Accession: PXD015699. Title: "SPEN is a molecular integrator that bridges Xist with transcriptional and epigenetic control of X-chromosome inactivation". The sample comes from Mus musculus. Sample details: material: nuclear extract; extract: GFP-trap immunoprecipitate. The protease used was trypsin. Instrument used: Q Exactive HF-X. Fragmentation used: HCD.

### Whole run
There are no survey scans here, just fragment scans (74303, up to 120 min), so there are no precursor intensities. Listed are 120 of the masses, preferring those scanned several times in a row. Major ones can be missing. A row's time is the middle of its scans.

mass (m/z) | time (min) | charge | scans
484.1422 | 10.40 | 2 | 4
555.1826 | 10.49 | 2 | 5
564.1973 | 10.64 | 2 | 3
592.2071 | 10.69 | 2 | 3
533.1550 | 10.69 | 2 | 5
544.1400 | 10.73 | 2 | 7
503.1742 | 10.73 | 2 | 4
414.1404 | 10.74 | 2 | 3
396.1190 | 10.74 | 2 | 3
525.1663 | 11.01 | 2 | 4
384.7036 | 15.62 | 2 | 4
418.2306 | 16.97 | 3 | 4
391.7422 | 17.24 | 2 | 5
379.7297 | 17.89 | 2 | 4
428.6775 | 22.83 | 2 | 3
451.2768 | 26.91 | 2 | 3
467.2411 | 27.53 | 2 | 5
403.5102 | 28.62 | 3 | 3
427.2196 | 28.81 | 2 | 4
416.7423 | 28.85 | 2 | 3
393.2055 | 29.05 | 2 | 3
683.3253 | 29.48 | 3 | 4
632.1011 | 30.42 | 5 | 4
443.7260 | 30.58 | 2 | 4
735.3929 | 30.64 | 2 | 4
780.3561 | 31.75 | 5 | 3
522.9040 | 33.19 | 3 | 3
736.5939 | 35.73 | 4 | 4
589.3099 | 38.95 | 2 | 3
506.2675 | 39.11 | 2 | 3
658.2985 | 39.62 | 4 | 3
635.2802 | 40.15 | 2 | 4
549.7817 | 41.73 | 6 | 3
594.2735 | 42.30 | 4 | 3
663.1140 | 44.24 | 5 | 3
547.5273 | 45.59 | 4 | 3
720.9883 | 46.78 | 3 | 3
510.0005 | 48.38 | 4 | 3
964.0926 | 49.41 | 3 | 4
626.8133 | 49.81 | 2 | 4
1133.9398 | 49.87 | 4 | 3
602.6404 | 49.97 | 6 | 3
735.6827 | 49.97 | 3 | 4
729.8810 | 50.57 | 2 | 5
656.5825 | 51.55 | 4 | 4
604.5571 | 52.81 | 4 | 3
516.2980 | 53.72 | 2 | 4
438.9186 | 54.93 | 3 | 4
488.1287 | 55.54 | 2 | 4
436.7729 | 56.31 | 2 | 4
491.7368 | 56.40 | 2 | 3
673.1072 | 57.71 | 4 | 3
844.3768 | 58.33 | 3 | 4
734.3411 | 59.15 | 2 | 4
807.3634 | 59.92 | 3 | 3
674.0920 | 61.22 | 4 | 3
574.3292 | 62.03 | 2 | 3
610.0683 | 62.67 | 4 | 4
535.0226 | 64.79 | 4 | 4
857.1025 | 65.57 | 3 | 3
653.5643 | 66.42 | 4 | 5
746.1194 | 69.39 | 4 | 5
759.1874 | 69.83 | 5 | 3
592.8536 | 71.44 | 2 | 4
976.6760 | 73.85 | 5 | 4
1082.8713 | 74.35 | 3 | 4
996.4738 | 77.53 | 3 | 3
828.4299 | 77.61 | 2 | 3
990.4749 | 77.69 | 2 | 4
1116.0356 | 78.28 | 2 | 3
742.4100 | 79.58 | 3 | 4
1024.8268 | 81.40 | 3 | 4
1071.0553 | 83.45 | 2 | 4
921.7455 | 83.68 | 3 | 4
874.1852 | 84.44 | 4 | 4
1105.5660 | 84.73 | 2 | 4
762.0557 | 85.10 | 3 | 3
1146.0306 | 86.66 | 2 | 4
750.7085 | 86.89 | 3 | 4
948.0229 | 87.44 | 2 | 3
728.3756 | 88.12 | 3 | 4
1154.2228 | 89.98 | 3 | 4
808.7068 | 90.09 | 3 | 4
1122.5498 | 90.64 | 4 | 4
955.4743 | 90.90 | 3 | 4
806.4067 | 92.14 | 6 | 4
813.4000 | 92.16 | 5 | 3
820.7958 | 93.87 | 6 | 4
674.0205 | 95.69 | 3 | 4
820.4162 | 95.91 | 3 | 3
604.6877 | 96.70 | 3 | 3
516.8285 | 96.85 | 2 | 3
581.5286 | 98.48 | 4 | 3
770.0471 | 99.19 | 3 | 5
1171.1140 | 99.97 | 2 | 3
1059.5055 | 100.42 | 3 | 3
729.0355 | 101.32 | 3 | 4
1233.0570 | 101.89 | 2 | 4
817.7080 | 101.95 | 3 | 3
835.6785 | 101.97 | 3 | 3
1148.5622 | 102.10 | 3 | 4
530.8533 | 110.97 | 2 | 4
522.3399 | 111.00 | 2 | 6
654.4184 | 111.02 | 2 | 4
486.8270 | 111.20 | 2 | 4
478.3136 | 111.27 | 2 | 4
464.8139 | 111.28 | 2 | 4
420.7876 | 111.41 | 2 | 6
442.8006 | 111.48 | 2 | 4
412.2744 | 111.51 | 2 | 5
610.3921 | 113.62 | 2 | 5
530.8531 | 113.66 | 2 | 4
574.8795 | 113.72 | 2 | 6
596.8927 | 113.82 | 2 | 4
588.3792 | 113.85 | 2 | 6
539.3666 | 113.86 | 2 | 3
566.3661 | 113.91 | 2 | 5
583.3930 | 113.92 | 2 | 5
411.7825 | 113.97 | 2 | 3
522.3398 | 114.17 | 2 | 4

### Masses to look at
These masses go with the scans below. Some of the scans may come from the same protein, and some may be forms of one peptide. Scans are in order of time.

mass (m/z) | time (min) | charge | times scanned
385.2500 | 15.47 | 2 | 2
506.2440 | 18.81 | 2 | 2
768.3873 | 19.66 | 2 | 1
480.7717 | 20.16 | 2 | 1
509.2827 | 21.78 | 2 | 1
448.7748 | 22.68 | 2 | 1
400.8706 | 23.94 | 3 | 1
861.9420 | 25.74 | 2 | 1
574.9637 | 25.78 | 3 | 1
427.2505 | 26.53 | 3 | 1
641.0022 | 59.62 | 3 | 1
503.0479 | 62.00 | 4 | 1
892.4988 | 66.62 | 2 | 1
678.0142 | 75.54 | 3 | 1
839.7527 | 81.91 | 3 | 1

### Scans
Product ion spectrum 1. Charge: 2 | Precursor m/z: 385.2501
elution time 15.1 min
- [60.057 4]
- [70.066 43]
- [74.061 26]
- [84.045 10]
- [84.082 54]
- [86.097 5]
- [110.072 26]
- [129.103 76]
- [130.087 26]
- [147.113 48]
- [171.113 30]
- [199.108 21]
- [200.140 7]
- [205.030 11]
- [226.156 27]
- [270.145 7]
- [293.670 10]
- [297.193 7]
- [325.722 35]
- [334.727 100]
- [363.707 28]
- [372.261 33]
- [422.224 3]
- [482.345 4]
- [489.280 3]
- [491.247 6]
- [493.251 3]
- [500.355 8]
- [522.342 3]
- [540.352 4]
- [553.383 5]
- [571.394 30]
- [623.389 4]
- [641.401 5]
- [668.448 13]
Fragment annotation:
147.113 → y1
372.261 → y3
500.355 → y4
571.394 → y5
668.448 → y6
334.727 → y6++
199.108 → b2
270.145 → b3
623.389 → b6
129.103 → y1-H2O
130.087 → y1-NH3
482.345 → y4-H2O
74.061 → a1
171.113 → a2
200.140 → int(AK)
226.156 → int(KP)
297.193 → int(PAK)
522.342 → int(PAKPK)
70.066 → imm. P
84.082 → imm. K-NH3
Likeliest peptide: TPAKPKK
Confidence in the match: very strong, 99%

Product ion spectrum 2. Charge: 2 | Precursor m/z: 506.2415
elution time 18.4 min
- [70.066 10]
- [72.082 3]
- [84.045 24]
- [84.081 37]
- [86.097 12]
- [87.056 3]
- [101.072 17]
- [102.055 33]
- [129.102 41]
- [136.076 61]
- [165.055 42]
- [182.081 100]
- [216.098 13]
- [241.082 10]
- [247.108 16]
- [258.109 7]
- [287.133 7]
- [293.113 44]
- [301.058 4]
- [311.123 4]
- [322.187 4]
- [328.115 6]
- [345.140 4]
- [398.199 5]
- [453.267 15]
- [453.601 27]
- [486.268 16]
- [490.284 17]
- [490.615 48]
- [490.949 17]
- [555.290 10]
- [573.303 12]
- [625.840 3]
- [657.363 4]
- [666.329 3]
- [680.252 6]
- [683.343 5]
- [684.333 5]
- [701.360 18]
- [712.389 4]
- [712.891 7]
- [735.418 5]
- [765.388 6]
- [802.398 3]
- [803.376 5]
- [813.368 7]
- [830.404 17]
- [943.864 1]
Fragment annotation:
182.081 → y1
311.123 → y2
486.268 → b5
573.303 → b6
701.360 → b7
830.404 → b8
293.113 → y2-H2O
398.199 → b4-NH3
555.290 → b6-H2O
683.343 → b7-H2O
684.333 → b7-NH3
813.368 → b8-NH3
287.133 → int(ASQ)
345.140 → int(SQE)
84.045 → imm. E-H2O
84.081 → imm. K-NH3
101.072 → imm. Q
102.055 → imm. E
136.076 → imm. Y
Likeliest peptide: KASQASQEY
Confidence in the match: very strong, 99%

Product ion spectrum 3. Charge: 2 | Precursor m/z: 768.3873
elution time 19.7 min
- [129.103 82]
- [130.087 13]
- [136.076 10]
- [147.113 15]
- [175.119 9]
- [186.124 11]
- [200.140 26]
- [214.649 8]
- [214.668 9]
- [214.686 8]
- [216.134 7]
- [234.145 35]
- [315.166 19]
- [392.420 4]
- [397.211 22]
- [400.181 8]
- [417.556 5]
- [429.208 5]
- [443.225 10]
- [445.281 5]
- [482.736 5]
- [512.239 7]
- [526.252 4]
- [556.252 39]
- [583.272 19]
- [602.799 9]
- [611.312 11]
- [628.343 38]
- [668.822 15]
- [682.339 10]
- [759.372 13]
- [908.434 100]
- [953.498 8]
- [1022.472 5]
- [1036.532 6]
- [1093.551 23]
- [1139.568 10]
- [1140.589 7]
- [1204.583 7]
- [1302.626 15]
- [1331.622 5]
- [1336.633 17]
Fragment annotation:
147.113 → y1
234.145 → y2
397.211 → y3
526.252 → y4
583.272 → y5
682.339 → y6
908.434 → y8
1036.532 → y9
1093.551 → y10
611.312 → y11++
1336.633 → y12
668.822 → y12++
200.140 → b2
315.166 → b3
443.225 → b4
628.343 → b6
953.498 → b9
1139.568 → b11
1302.626 → b12
129.103 → y1-H2O
130.087 → y1-NH3
216.134 → y2-H2O
1204.583 → y11-NH3
602.799 → y11-NH3++
186.124 → int(GK)
429.208 → int(KDQG)
136.076 → imm. Y
Likeliest peptide: AKDQGKPEVGEYSK
Confidence in the match: very strong, 99%

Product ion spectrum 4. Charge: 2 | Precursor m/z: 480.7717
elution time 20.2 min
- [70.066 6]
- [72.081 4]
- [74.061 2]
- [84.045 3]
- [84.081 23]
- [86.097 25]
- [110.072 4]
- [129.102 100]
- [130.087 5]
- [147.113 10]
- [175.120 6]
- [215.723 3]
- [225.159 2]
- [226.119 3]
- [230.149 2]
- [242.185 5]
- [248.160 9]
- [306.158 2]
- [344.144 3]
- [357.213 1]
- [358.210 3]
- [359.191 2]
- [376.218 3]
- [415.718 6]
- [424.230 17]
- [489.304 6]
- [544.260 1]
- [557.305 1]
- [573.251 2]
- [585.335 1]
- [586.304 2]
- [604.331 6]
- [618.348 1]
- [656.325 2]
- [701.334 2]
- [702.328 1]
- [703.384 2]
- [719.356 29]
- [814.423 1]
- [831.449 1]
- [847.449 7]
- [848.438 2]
Fragment annotation:
147.113 → y1
248.160 → y2
376.218 → y3
489.304 → y4
604.331 → y5
719.356 → y6
847.449 → y7
424.230 → y7++
242.185 → b2
357.213 → b3
814.423 → b7
129.102 → y1-H2O
130.087 → y1-NH3
230.149 → y2-H2O
358.210 → y3-H2O
359.191 → y3-NH3
702.328 → y6-NH3
415.718 → y7-NH3++
225.159 → b2-NH3
344.144 → int(DDI)
74.061 → imm. T
84.045 → imm. Q-NH3
84.081 → imm. K-NH3
86.097 → imm. L/I
Likeliest peptide: LKDDIQTK
Confidence in the match: very strong, 99%

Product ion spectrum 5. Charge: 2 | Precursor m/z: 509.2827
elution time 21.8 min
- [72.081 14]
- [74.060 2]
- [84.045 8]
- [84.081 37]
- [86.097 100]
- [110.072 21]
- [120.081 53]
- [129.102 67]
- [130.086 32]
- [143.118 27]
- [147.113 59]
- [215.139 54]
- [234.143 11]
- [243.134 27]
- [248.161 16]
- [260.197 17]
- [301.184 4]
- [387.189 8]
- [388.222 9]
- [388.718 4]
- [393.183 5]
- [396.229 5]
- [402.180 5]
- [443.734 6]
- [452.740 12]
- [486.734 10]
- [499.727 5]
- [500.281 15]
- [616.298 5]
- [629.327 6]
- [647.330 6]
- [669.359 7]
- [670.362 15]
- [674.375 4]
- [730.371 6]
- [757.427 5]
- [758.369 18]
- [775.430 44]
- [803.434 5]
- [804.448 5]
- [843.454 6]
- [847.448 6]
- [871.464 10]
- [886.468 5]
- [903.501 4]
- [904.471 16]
Fragment annotation:
147.113 → y1
260.197 → y2
775.430 → y6
388.222 → y6++
904.471 → y7
452.740 → y7++
243.134 → b2
629.327 → b5
758.369 → b6
129.102 → y1-H2O
130.086 → y1-NH3
757.427 → y6-H2O
886.468 → y7-H2O
443.734 → y7-H2O++
215.139 → a2
730.371 → a6
500.281 → prec-H2O++
74.060 → imm. T
84.045 → imm. E-H2O
84.081 → imm. K-NH3
86.097 → imm. L/I
Likeliest peptide: LETERELK
Confidence in the match: very strong, 98%

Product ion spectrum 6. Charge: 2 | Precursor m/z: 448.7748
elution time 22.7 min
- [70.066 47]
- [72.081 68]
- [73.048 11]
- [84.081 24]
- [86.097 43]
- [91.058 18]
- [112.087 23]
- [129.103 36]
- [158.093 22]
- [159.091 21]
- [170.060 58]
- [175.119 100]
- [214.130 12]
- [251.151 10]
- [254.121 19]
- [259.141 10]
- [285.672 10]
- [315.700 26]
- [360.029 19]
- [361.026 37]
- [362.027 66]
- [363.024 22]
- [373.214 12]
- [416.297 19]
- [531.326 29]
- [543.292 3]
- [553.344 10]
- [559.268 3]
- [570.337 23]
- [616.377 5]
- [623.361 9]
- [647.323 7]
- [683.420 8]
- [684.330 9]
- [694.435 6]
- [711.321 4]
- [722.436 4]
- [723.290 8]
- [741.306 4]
Fragment annotation:
175.119 → y1
570.337 → y6
285.672 → y6++
683.420 → y7
214.130 → b2
623.361 → b7
722.436 → b8
158.093 → y1-NH3
694.435 → a8
70.066 → imm. P
72.081 → imm. V
86.097 → imm. L/I
112.087 → imm. R-NH3
Likeliest peptide: GRLPAGAVR
Confidence in the match: weak, 60%

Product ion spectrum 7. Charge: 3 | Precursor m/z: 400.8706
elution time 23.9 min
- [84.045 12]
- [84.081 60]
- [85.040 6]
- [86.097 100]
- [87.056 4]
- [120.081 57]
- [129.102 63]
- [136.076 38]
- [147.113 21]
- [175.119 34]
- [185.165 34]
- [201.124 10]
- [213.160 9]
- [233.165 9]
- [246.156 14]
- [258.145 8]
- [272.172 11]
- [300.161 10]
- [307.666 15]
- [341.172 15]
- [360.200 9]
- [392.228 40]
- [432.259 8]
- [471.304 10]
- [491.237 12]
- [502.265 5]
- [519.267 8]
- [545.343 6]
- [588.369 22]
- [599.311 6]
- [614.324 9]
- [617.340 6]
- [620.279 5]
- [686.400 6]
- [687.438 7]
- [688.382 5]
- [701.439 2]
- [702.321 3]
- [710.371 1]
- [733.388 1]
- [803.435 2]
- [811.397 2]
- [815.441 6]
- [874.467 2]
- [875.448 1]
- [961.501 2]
Fragment annotation:
175.119 → y1
246.156 → y2
360.200 → y3
491.237 → y4
620.279 → y5
710.371 → b6
84.045 → imm. E-H2O
84.081 → imm. K-NH3
86.097 → imm. L/I
87.056 → imm. N
Likeliest peptide: KHAMLEMNAR
Confidence in the match: very strong, 99%
Apparently also in the isolation window: KLSAEELERK, 3+, precursor 401.56. Ions: y1 147.113, y3 432.259, y4 545.343, y7 874.467, y8 961.501

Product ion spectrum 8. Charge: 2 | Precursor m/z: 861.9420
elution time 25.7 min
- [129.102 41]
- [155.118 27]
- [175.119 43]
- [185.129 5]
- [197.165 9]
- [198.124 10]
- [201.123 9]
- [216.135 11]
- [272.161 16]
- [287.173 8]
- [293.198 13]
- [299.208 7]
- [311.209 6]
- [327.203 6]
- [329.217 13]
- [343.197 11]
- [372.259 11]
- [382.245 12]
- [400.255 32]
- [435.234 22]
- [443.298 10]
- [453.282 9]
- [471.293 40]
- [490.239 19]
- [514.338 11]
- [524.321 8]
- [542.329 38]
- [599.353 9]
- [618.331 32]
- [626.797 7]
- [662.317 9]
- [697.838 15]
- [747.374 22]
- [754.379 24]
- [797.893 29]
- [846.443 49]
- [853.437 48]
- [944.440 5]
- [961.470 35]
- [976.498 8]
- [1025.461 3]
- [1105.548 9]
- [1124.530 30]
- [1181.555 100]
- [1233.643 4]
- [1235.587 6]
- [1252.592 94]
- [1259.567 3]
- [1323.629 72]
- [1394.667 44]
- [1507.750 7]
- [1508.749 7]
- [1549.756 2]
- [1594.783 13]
Fragment annotation:
175.119 → y1
490.239 → y4
618.331 → y5
747.374 → y6
846.443 → y7
961.470 → y8
1124.530 → y9
1181.555 → y10
1252.592 → y11
626.797 → y11++
1323.629 → y12
662.317 → y12++
1394.667 → y13
697.838 → y13++
1507.750 → y14
754.379 → y14++
1594.783 → y15
797.893 → y15++
216.135 → b2
329.217 → b3
400.255 → b4
471.293 → b5
542.329 → b6
599.353 → b7
1105.548 → b11
1233.643 → b12
944.440 → y8-NH3
198.124 → b2-H2O
311.209 → b3-H2O
382.245 → b4-H2O
453.282 → b5-H2O
524.321 → b6-H2O
372.259 → a4
443.298 → a5
514.338 → a6
853.437 → prec-NH3++
185.129 → int(LA)
201.123 → int(SL)
272.161 → int(SLA)
327.203 → int(LAAA)
343.197 → int(SLAA)
1508.749 → y14 isotope
Likeliest peptide: KSLAAAGYDVEKNNSR
Confidence in the match: very strong, 99%

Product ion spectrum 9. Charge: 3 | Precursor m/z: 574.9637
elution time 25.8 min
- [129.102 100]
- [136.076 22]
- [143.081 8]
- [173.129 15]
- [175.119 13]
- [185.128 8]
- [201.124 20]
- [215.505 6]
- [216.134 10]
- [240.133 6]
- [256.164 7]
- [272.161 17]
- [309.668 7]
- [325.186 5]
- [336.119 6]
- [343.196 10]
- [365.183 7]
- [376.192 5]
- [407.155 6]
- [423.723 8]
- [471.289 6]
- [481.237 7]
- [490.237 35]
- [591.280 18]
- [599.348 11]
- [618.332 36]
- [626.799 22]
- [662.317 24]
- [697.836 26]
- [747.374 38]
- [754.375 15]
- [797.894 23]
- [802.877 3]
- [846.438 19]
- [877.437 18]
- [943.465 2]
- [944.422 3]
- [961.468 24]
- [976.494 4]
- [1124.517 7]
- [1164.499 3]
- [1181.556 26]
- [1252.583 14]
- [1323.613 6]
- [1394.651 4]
Same neutral mass as scan 8, in a different charge state and at about the same time. The peaks in common include scan 8's y11, y11++, y12, y12++, y13, y13++, y14++ and y15++.
Fragment annotation:
175.119 → y1
376.192 → y3
490.237 → y4
618.332 → y5
309.668 → y5++
747.374 → y6
846.438 → y7
423.723 → y7++
961.468 → y8
481.237 → y8++
1124.517 → y9
1181.556 → y10
591.280 → y10++
1252.583 → y11
626.799 → y11++
1323.613 → y12
662.317 → y12++
1394.651 → y13
697.836 → y13++
754.375 → y14++
797.894 → y15++
216.134 → b2
471.289 → b5
599.348 → b7
877.437 → b9
976.494 → b10
365.183 → y6-H2O++
943.465 → y8-H2O
143.081 → int(AA)
173.129 → int(SL-CO)
185.128 → int(LA)
201.124 → int(SL)
256.164 → int(LAA)
272.161 → int(SLA)
336.119 → int(GYD)
343.196 → int(SLAA)
407.155 → int(AGYD)
136.076 → imm. Y
Likeliest peptide: KSLAAAGYDVEKNNSR
Confidence in the match: very strong, 99%

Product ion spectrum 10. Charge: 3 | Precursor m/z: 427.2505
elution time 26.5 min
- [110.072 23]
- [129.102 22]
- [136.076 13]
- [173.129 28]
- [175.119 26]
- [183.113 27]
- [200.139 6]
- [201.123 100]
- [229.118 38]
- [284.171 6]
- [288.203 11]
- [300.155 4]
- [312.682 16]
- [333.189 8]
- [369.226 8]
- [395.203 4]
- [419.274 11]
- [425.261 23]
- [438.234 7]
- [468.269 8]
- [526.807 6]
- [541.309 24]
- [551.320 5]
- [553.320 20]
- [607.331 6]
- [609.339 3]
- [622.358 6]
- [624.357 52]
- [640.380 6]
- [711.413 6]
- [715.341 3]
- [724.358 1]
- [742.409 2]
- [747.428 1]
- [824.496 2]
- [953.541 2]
Fragment annotation:
284.171 → y2
541.309 → y4
640.380 → y5
711.413 → y6
824.496 → y7
953.541 → y8
526.807 → y9++
129.102 → y1-H2O
395.203 → y3-H2O
468.269 → y8-H2O++
438.234 → b4-H2O
551.320 → b5-H2O
622.358 → b6-H2O
425.261 → b8-H2O++
200.139 → a2
110.072 → imm. H
Likeliest peptide: QVVELAVKEHK
Confidence in the match: very strong, 99%

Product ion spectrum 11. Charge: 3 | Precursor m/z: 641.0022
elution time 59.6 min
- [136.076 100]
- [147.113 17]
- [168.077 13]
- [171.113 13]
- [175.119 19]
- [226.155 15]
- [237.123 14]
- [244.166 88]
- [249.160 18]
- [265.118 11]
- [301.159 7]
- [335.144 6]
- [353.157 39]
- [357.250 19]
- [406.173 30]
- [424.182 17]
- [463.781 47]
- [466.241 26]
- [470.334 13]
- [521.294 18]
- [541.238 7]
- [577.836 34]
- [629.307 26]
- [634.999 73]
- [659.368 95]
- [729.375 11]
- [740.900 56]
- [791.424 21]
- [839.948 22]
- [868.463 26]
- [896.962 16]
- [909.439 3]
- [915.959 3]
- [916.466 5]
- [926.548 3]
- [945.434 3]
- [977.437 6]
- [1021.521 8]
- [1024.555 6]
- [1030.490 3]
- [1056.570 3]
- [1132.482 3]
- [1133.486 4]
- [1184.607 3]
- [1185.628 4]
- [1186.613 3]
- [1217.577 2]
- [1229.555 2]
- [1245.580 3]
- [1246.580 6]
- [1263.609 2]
Fragment annotation:
175.119 → y1
926.548 → y8
463.781 → y8++
521.294 → y9++
577.836 → y10++
659.368 → y11++
740.900 → y12++
791.424 → y13++
839.948 → y14++
868.463 → y15++
1024.555 → y9-NH3
168.077 → b2-H2O
424.182 → b5-NH3
977.437 → b9-H2O
634.999 → prec-H2O+++
237.123 → int(TY-CO)
265.118 → int(TY)
136.076 → imm. Y
Likeliest peptide: QGGPTYYIDTNALRVPR
Confidence in the match: very strong, 99%
Apparently also in the isolation window: TNHIYVSSDDIKETGYTYILPK, 4+, precursor 640.08. Ions: y1 147.113, y2 244.166, b3 353.157, y3 357.250, b4 466.241, y4 470.334, b5 629.307, b11 1245.580

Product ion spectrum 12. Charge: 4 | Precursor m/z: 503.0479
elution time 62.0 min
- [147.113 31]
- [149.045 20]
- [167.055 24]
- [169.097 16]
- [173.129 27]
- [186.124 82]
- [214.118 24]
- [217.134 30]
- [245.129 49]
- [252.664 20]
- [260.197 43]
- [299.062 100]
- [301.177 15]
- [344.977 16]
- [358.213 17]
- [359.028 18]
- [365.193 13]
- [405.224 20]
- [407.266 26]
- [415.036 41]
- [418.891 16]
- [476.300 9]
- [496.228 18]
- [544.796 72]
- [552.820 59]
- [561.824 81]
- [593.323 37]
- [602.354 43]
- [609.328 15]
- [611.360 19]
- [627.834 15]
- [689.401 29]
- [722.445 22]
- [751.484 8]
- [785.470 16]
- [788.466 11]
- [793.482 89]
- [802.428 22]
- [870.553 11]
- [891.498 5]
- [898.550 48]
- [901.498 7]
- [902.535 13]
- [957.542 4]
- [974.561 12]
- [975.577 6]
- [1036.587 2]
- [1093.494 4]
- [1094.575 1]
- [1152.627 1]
Fragment annotation:
147.113 → y1
260.197 → y2
407.266 → y3
252.664 → y4++
689.401 → y6
788.466 → y7
974.561 → y9
405.224 → b3
301.177 → b5++
785.470 → b7
898.550 → b8
561.824 → b10++
611.360 → b11++
957.542 → y9-NH3
552.820 → b10-H2O++
602.354 → b11-H2O++
870.553 → a8
358.213 → int(PFL)
Likeliest peptide: FTRVPLALHSVVGQPFLK
Confidence in the match: very strong, 99%

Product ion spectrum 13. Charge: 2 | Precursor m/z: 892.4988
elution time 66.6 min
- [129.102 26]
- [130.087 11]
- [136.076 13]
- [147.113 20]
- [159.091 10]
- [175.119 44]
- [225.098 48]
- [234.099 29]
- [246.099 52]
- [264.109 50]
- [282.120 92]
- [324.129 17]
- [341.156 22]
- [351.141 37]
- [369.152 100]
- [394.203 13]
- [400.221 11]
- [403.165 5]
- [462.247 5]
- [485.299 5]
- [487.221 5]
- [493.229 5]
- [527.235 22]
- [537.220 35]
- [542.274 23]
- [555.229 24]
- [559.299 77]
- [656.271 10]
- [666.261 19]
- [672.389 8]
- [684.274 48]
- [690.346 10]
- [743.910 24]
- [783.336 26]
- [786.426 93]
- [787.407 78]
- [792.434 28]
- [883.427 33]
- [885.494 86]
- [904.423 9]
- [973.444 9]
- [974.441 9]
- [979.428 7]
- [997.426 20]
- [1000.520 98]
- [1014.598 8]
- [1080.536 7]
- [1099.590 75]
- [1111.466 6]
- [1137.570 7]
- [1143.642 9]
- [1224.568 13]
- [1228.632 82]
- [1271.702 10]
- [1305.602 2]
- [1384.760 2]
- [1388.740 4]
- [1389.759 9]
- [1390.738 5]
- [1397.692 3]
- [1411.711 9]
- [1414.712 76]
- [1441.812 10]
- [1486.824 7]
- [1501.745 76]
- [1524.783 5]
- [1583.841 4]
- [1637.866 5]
Fragment annotation:
147.113 → y1
1014.598 → y9
1143.642 → y10
1271.702 → y11
1384.760 → y12
1441.812 → y13
400.221 → b4
1411.711 → b13
1524.783 → b14
1637.866 → b15
129.102 → y1-H2O
130.087 → y1-NH3
Likeliest peptide: LTQGLQEALDRADLLK
Confidence in the match: strong, 90%
Apparently also in the isolation window: GSHSWEVDVGGLPTWR, 2+, precursor 891.93. Ions: y1 175.119, b3 282.120, b4 369.152, y3 462.247, b5 555.229, y4 559.299, b6 684.274, y7 786.426, y8 885.494, y9 1000.520, y10 1099.590, b12 1224.568, y11 1228.632, y12 1414.712, y13 1501.745

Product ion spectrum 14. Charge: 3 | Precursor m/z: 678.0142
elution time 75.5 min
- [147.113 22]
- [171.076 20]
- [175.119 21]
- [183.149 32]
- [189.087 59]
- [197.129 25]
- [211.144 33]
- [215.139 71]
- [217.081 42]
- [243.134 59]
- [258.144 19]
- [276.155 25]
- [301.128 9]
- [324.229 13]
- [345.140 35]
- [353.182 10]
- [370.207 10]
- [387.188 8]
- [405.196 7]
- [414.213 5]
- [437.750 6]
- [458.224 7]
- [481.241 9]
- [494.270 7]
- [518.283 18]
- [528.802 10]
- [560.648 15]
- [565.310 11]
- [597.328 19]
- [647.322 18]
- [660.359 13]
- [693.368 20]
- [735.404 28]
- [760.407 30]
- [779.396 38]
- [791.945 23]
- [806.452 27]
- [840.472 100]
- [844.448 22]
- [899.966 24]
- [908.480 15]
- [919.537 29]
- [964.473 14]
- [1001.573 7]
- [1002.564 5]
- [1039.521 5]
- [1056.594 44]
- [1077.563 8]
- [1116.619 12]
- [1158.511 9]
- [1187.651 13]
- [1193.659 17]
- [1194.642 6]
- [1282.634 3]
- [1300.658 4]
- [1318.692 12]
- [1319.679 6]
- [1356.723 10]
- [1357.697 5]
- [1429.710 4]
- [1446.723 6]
Fragment annotation:
147.113 → y1
276.155 → y2
405.196 → y3
518.283 → y4
647.322 → y5
760.407 → y6
1116.619 → y9
1187.651 → y10
1318.692 → y11
844.448 → y14++
908.480 → y15++
217.081 → b2
345.140 → b3
458.224 → b4
258.144 → y2-H2O
387.188 → y3-H2O
779.396 → y13-NH3++
899.966 → y15-NH3++
189.087 → a2
370.207 → int(QIQ)
Likeliest peptide: SEQIQQMADKILELEEK
Confidence in the match: very strong, 99%

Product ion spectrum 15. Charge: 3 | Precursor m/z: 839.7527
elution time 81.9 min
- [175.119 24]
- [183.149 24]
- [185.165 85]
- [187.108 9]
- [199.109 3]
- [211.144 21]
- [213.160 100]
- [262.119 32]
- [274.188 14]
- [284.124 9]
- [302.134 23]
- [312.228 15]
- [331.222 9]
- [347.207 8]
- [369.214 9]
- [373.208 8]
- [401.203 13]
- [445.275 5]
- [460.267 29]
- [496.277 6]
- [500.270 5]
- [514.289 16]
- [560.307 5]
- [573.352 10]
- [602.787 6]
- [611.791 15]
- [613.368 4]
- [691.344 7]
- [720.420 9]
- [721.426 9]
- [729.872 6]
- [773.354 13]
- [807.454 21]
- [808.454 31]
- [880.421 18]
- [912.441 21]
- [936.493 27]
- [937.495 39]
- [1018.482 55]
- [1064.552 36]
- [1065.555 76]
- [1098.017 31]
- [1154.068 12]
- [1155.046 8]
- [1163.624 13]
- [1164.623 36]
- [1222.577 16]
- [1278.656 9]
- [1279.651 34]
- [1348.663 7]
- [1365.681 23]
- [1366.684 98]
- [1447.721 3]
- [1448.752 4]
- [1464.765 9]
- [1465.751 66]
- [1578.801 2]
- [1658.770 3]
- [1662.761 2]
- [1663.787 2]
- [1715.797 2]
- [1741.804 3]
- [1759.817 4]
Fragment annotation:
175.119 → y1
331.222 → y2
729.872 → y12++
912.441 → y15++
1018.482 → y17++
1154.068 → y20++
211.144 → b2
1366.684 → b13-H2O
183.149 → a2
369.214 → int(PIGT)
Likeliest peptide: LPIGTPDYMAPEVLTVMNEDRR
Confidence in the match: strong, 90%
Apparently also in the isolation window: VIVSDVQESFIWVR, 2+, precursor 838.95. Ions: b2 213.160, y2 274.188, b3 312.228, y3 460.267, b5 514.289, y4 573.352, y5 720.420, y6 807.454, y7 936.493, y8 1064.552, y9 1163.624, y10 1278.656, y11 1365.681

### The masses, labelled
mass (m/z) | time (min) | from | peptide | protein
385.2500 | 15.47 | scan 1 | TPAKPKK | H1-1
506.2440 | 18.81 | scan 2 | KASQASQEY | H2ax
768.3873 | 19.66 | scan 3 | AKDQGKPEVGEYSK | Cit
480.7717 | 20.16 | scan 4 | LKDDIQTK | Cit
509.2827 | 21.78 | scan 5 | LETERELK | Cit
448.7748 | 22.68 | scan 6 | GRLPAGAVR (uncertain) | Cit, if the peptide is right
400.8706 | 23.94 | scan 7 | KHAMLEMNAR | Cit
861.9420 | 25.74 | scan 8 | KSLAAAGYDVEKNNSR | H1-1
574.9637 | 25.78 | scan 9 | KSLAAAGYDVEKNNSR | H1-1
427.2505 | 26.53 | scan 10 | QVVELAVKEHK | Cit
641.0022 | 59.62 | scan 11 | QGGPTYYIDTNALRVPR | Actl6a
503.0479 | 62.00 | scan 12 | FTRVPLALHSVVGQPFLK | Cdk12
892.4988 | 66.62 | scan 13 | LTQGLQEALDRADLLK | Cit
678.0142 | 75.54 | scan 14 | SEQIQQMADKILELEEK | Cit
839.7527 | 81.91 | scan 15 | LPIGTPDYMAPEVLTVMNEDRR | Cit

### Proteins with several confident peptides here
- Scans 1, 8 and 9: 2 peptides of Histone H1.1 (H1-1, P43275). These scans cover residues 66-81 and 201-207 of its 213 residues.
- Scans 3, 4, 5, 7, 10, 13, 14 and 15: 8 peptides of Citron Rho-interacting kinase (Cit, P49025). These scans cover residues 255-276, 612-625, 716-740, 1128-1138, 1168-1177, 1183-1190 and 1214-1229 of its 2055 residues. Scan 6 may belong here too.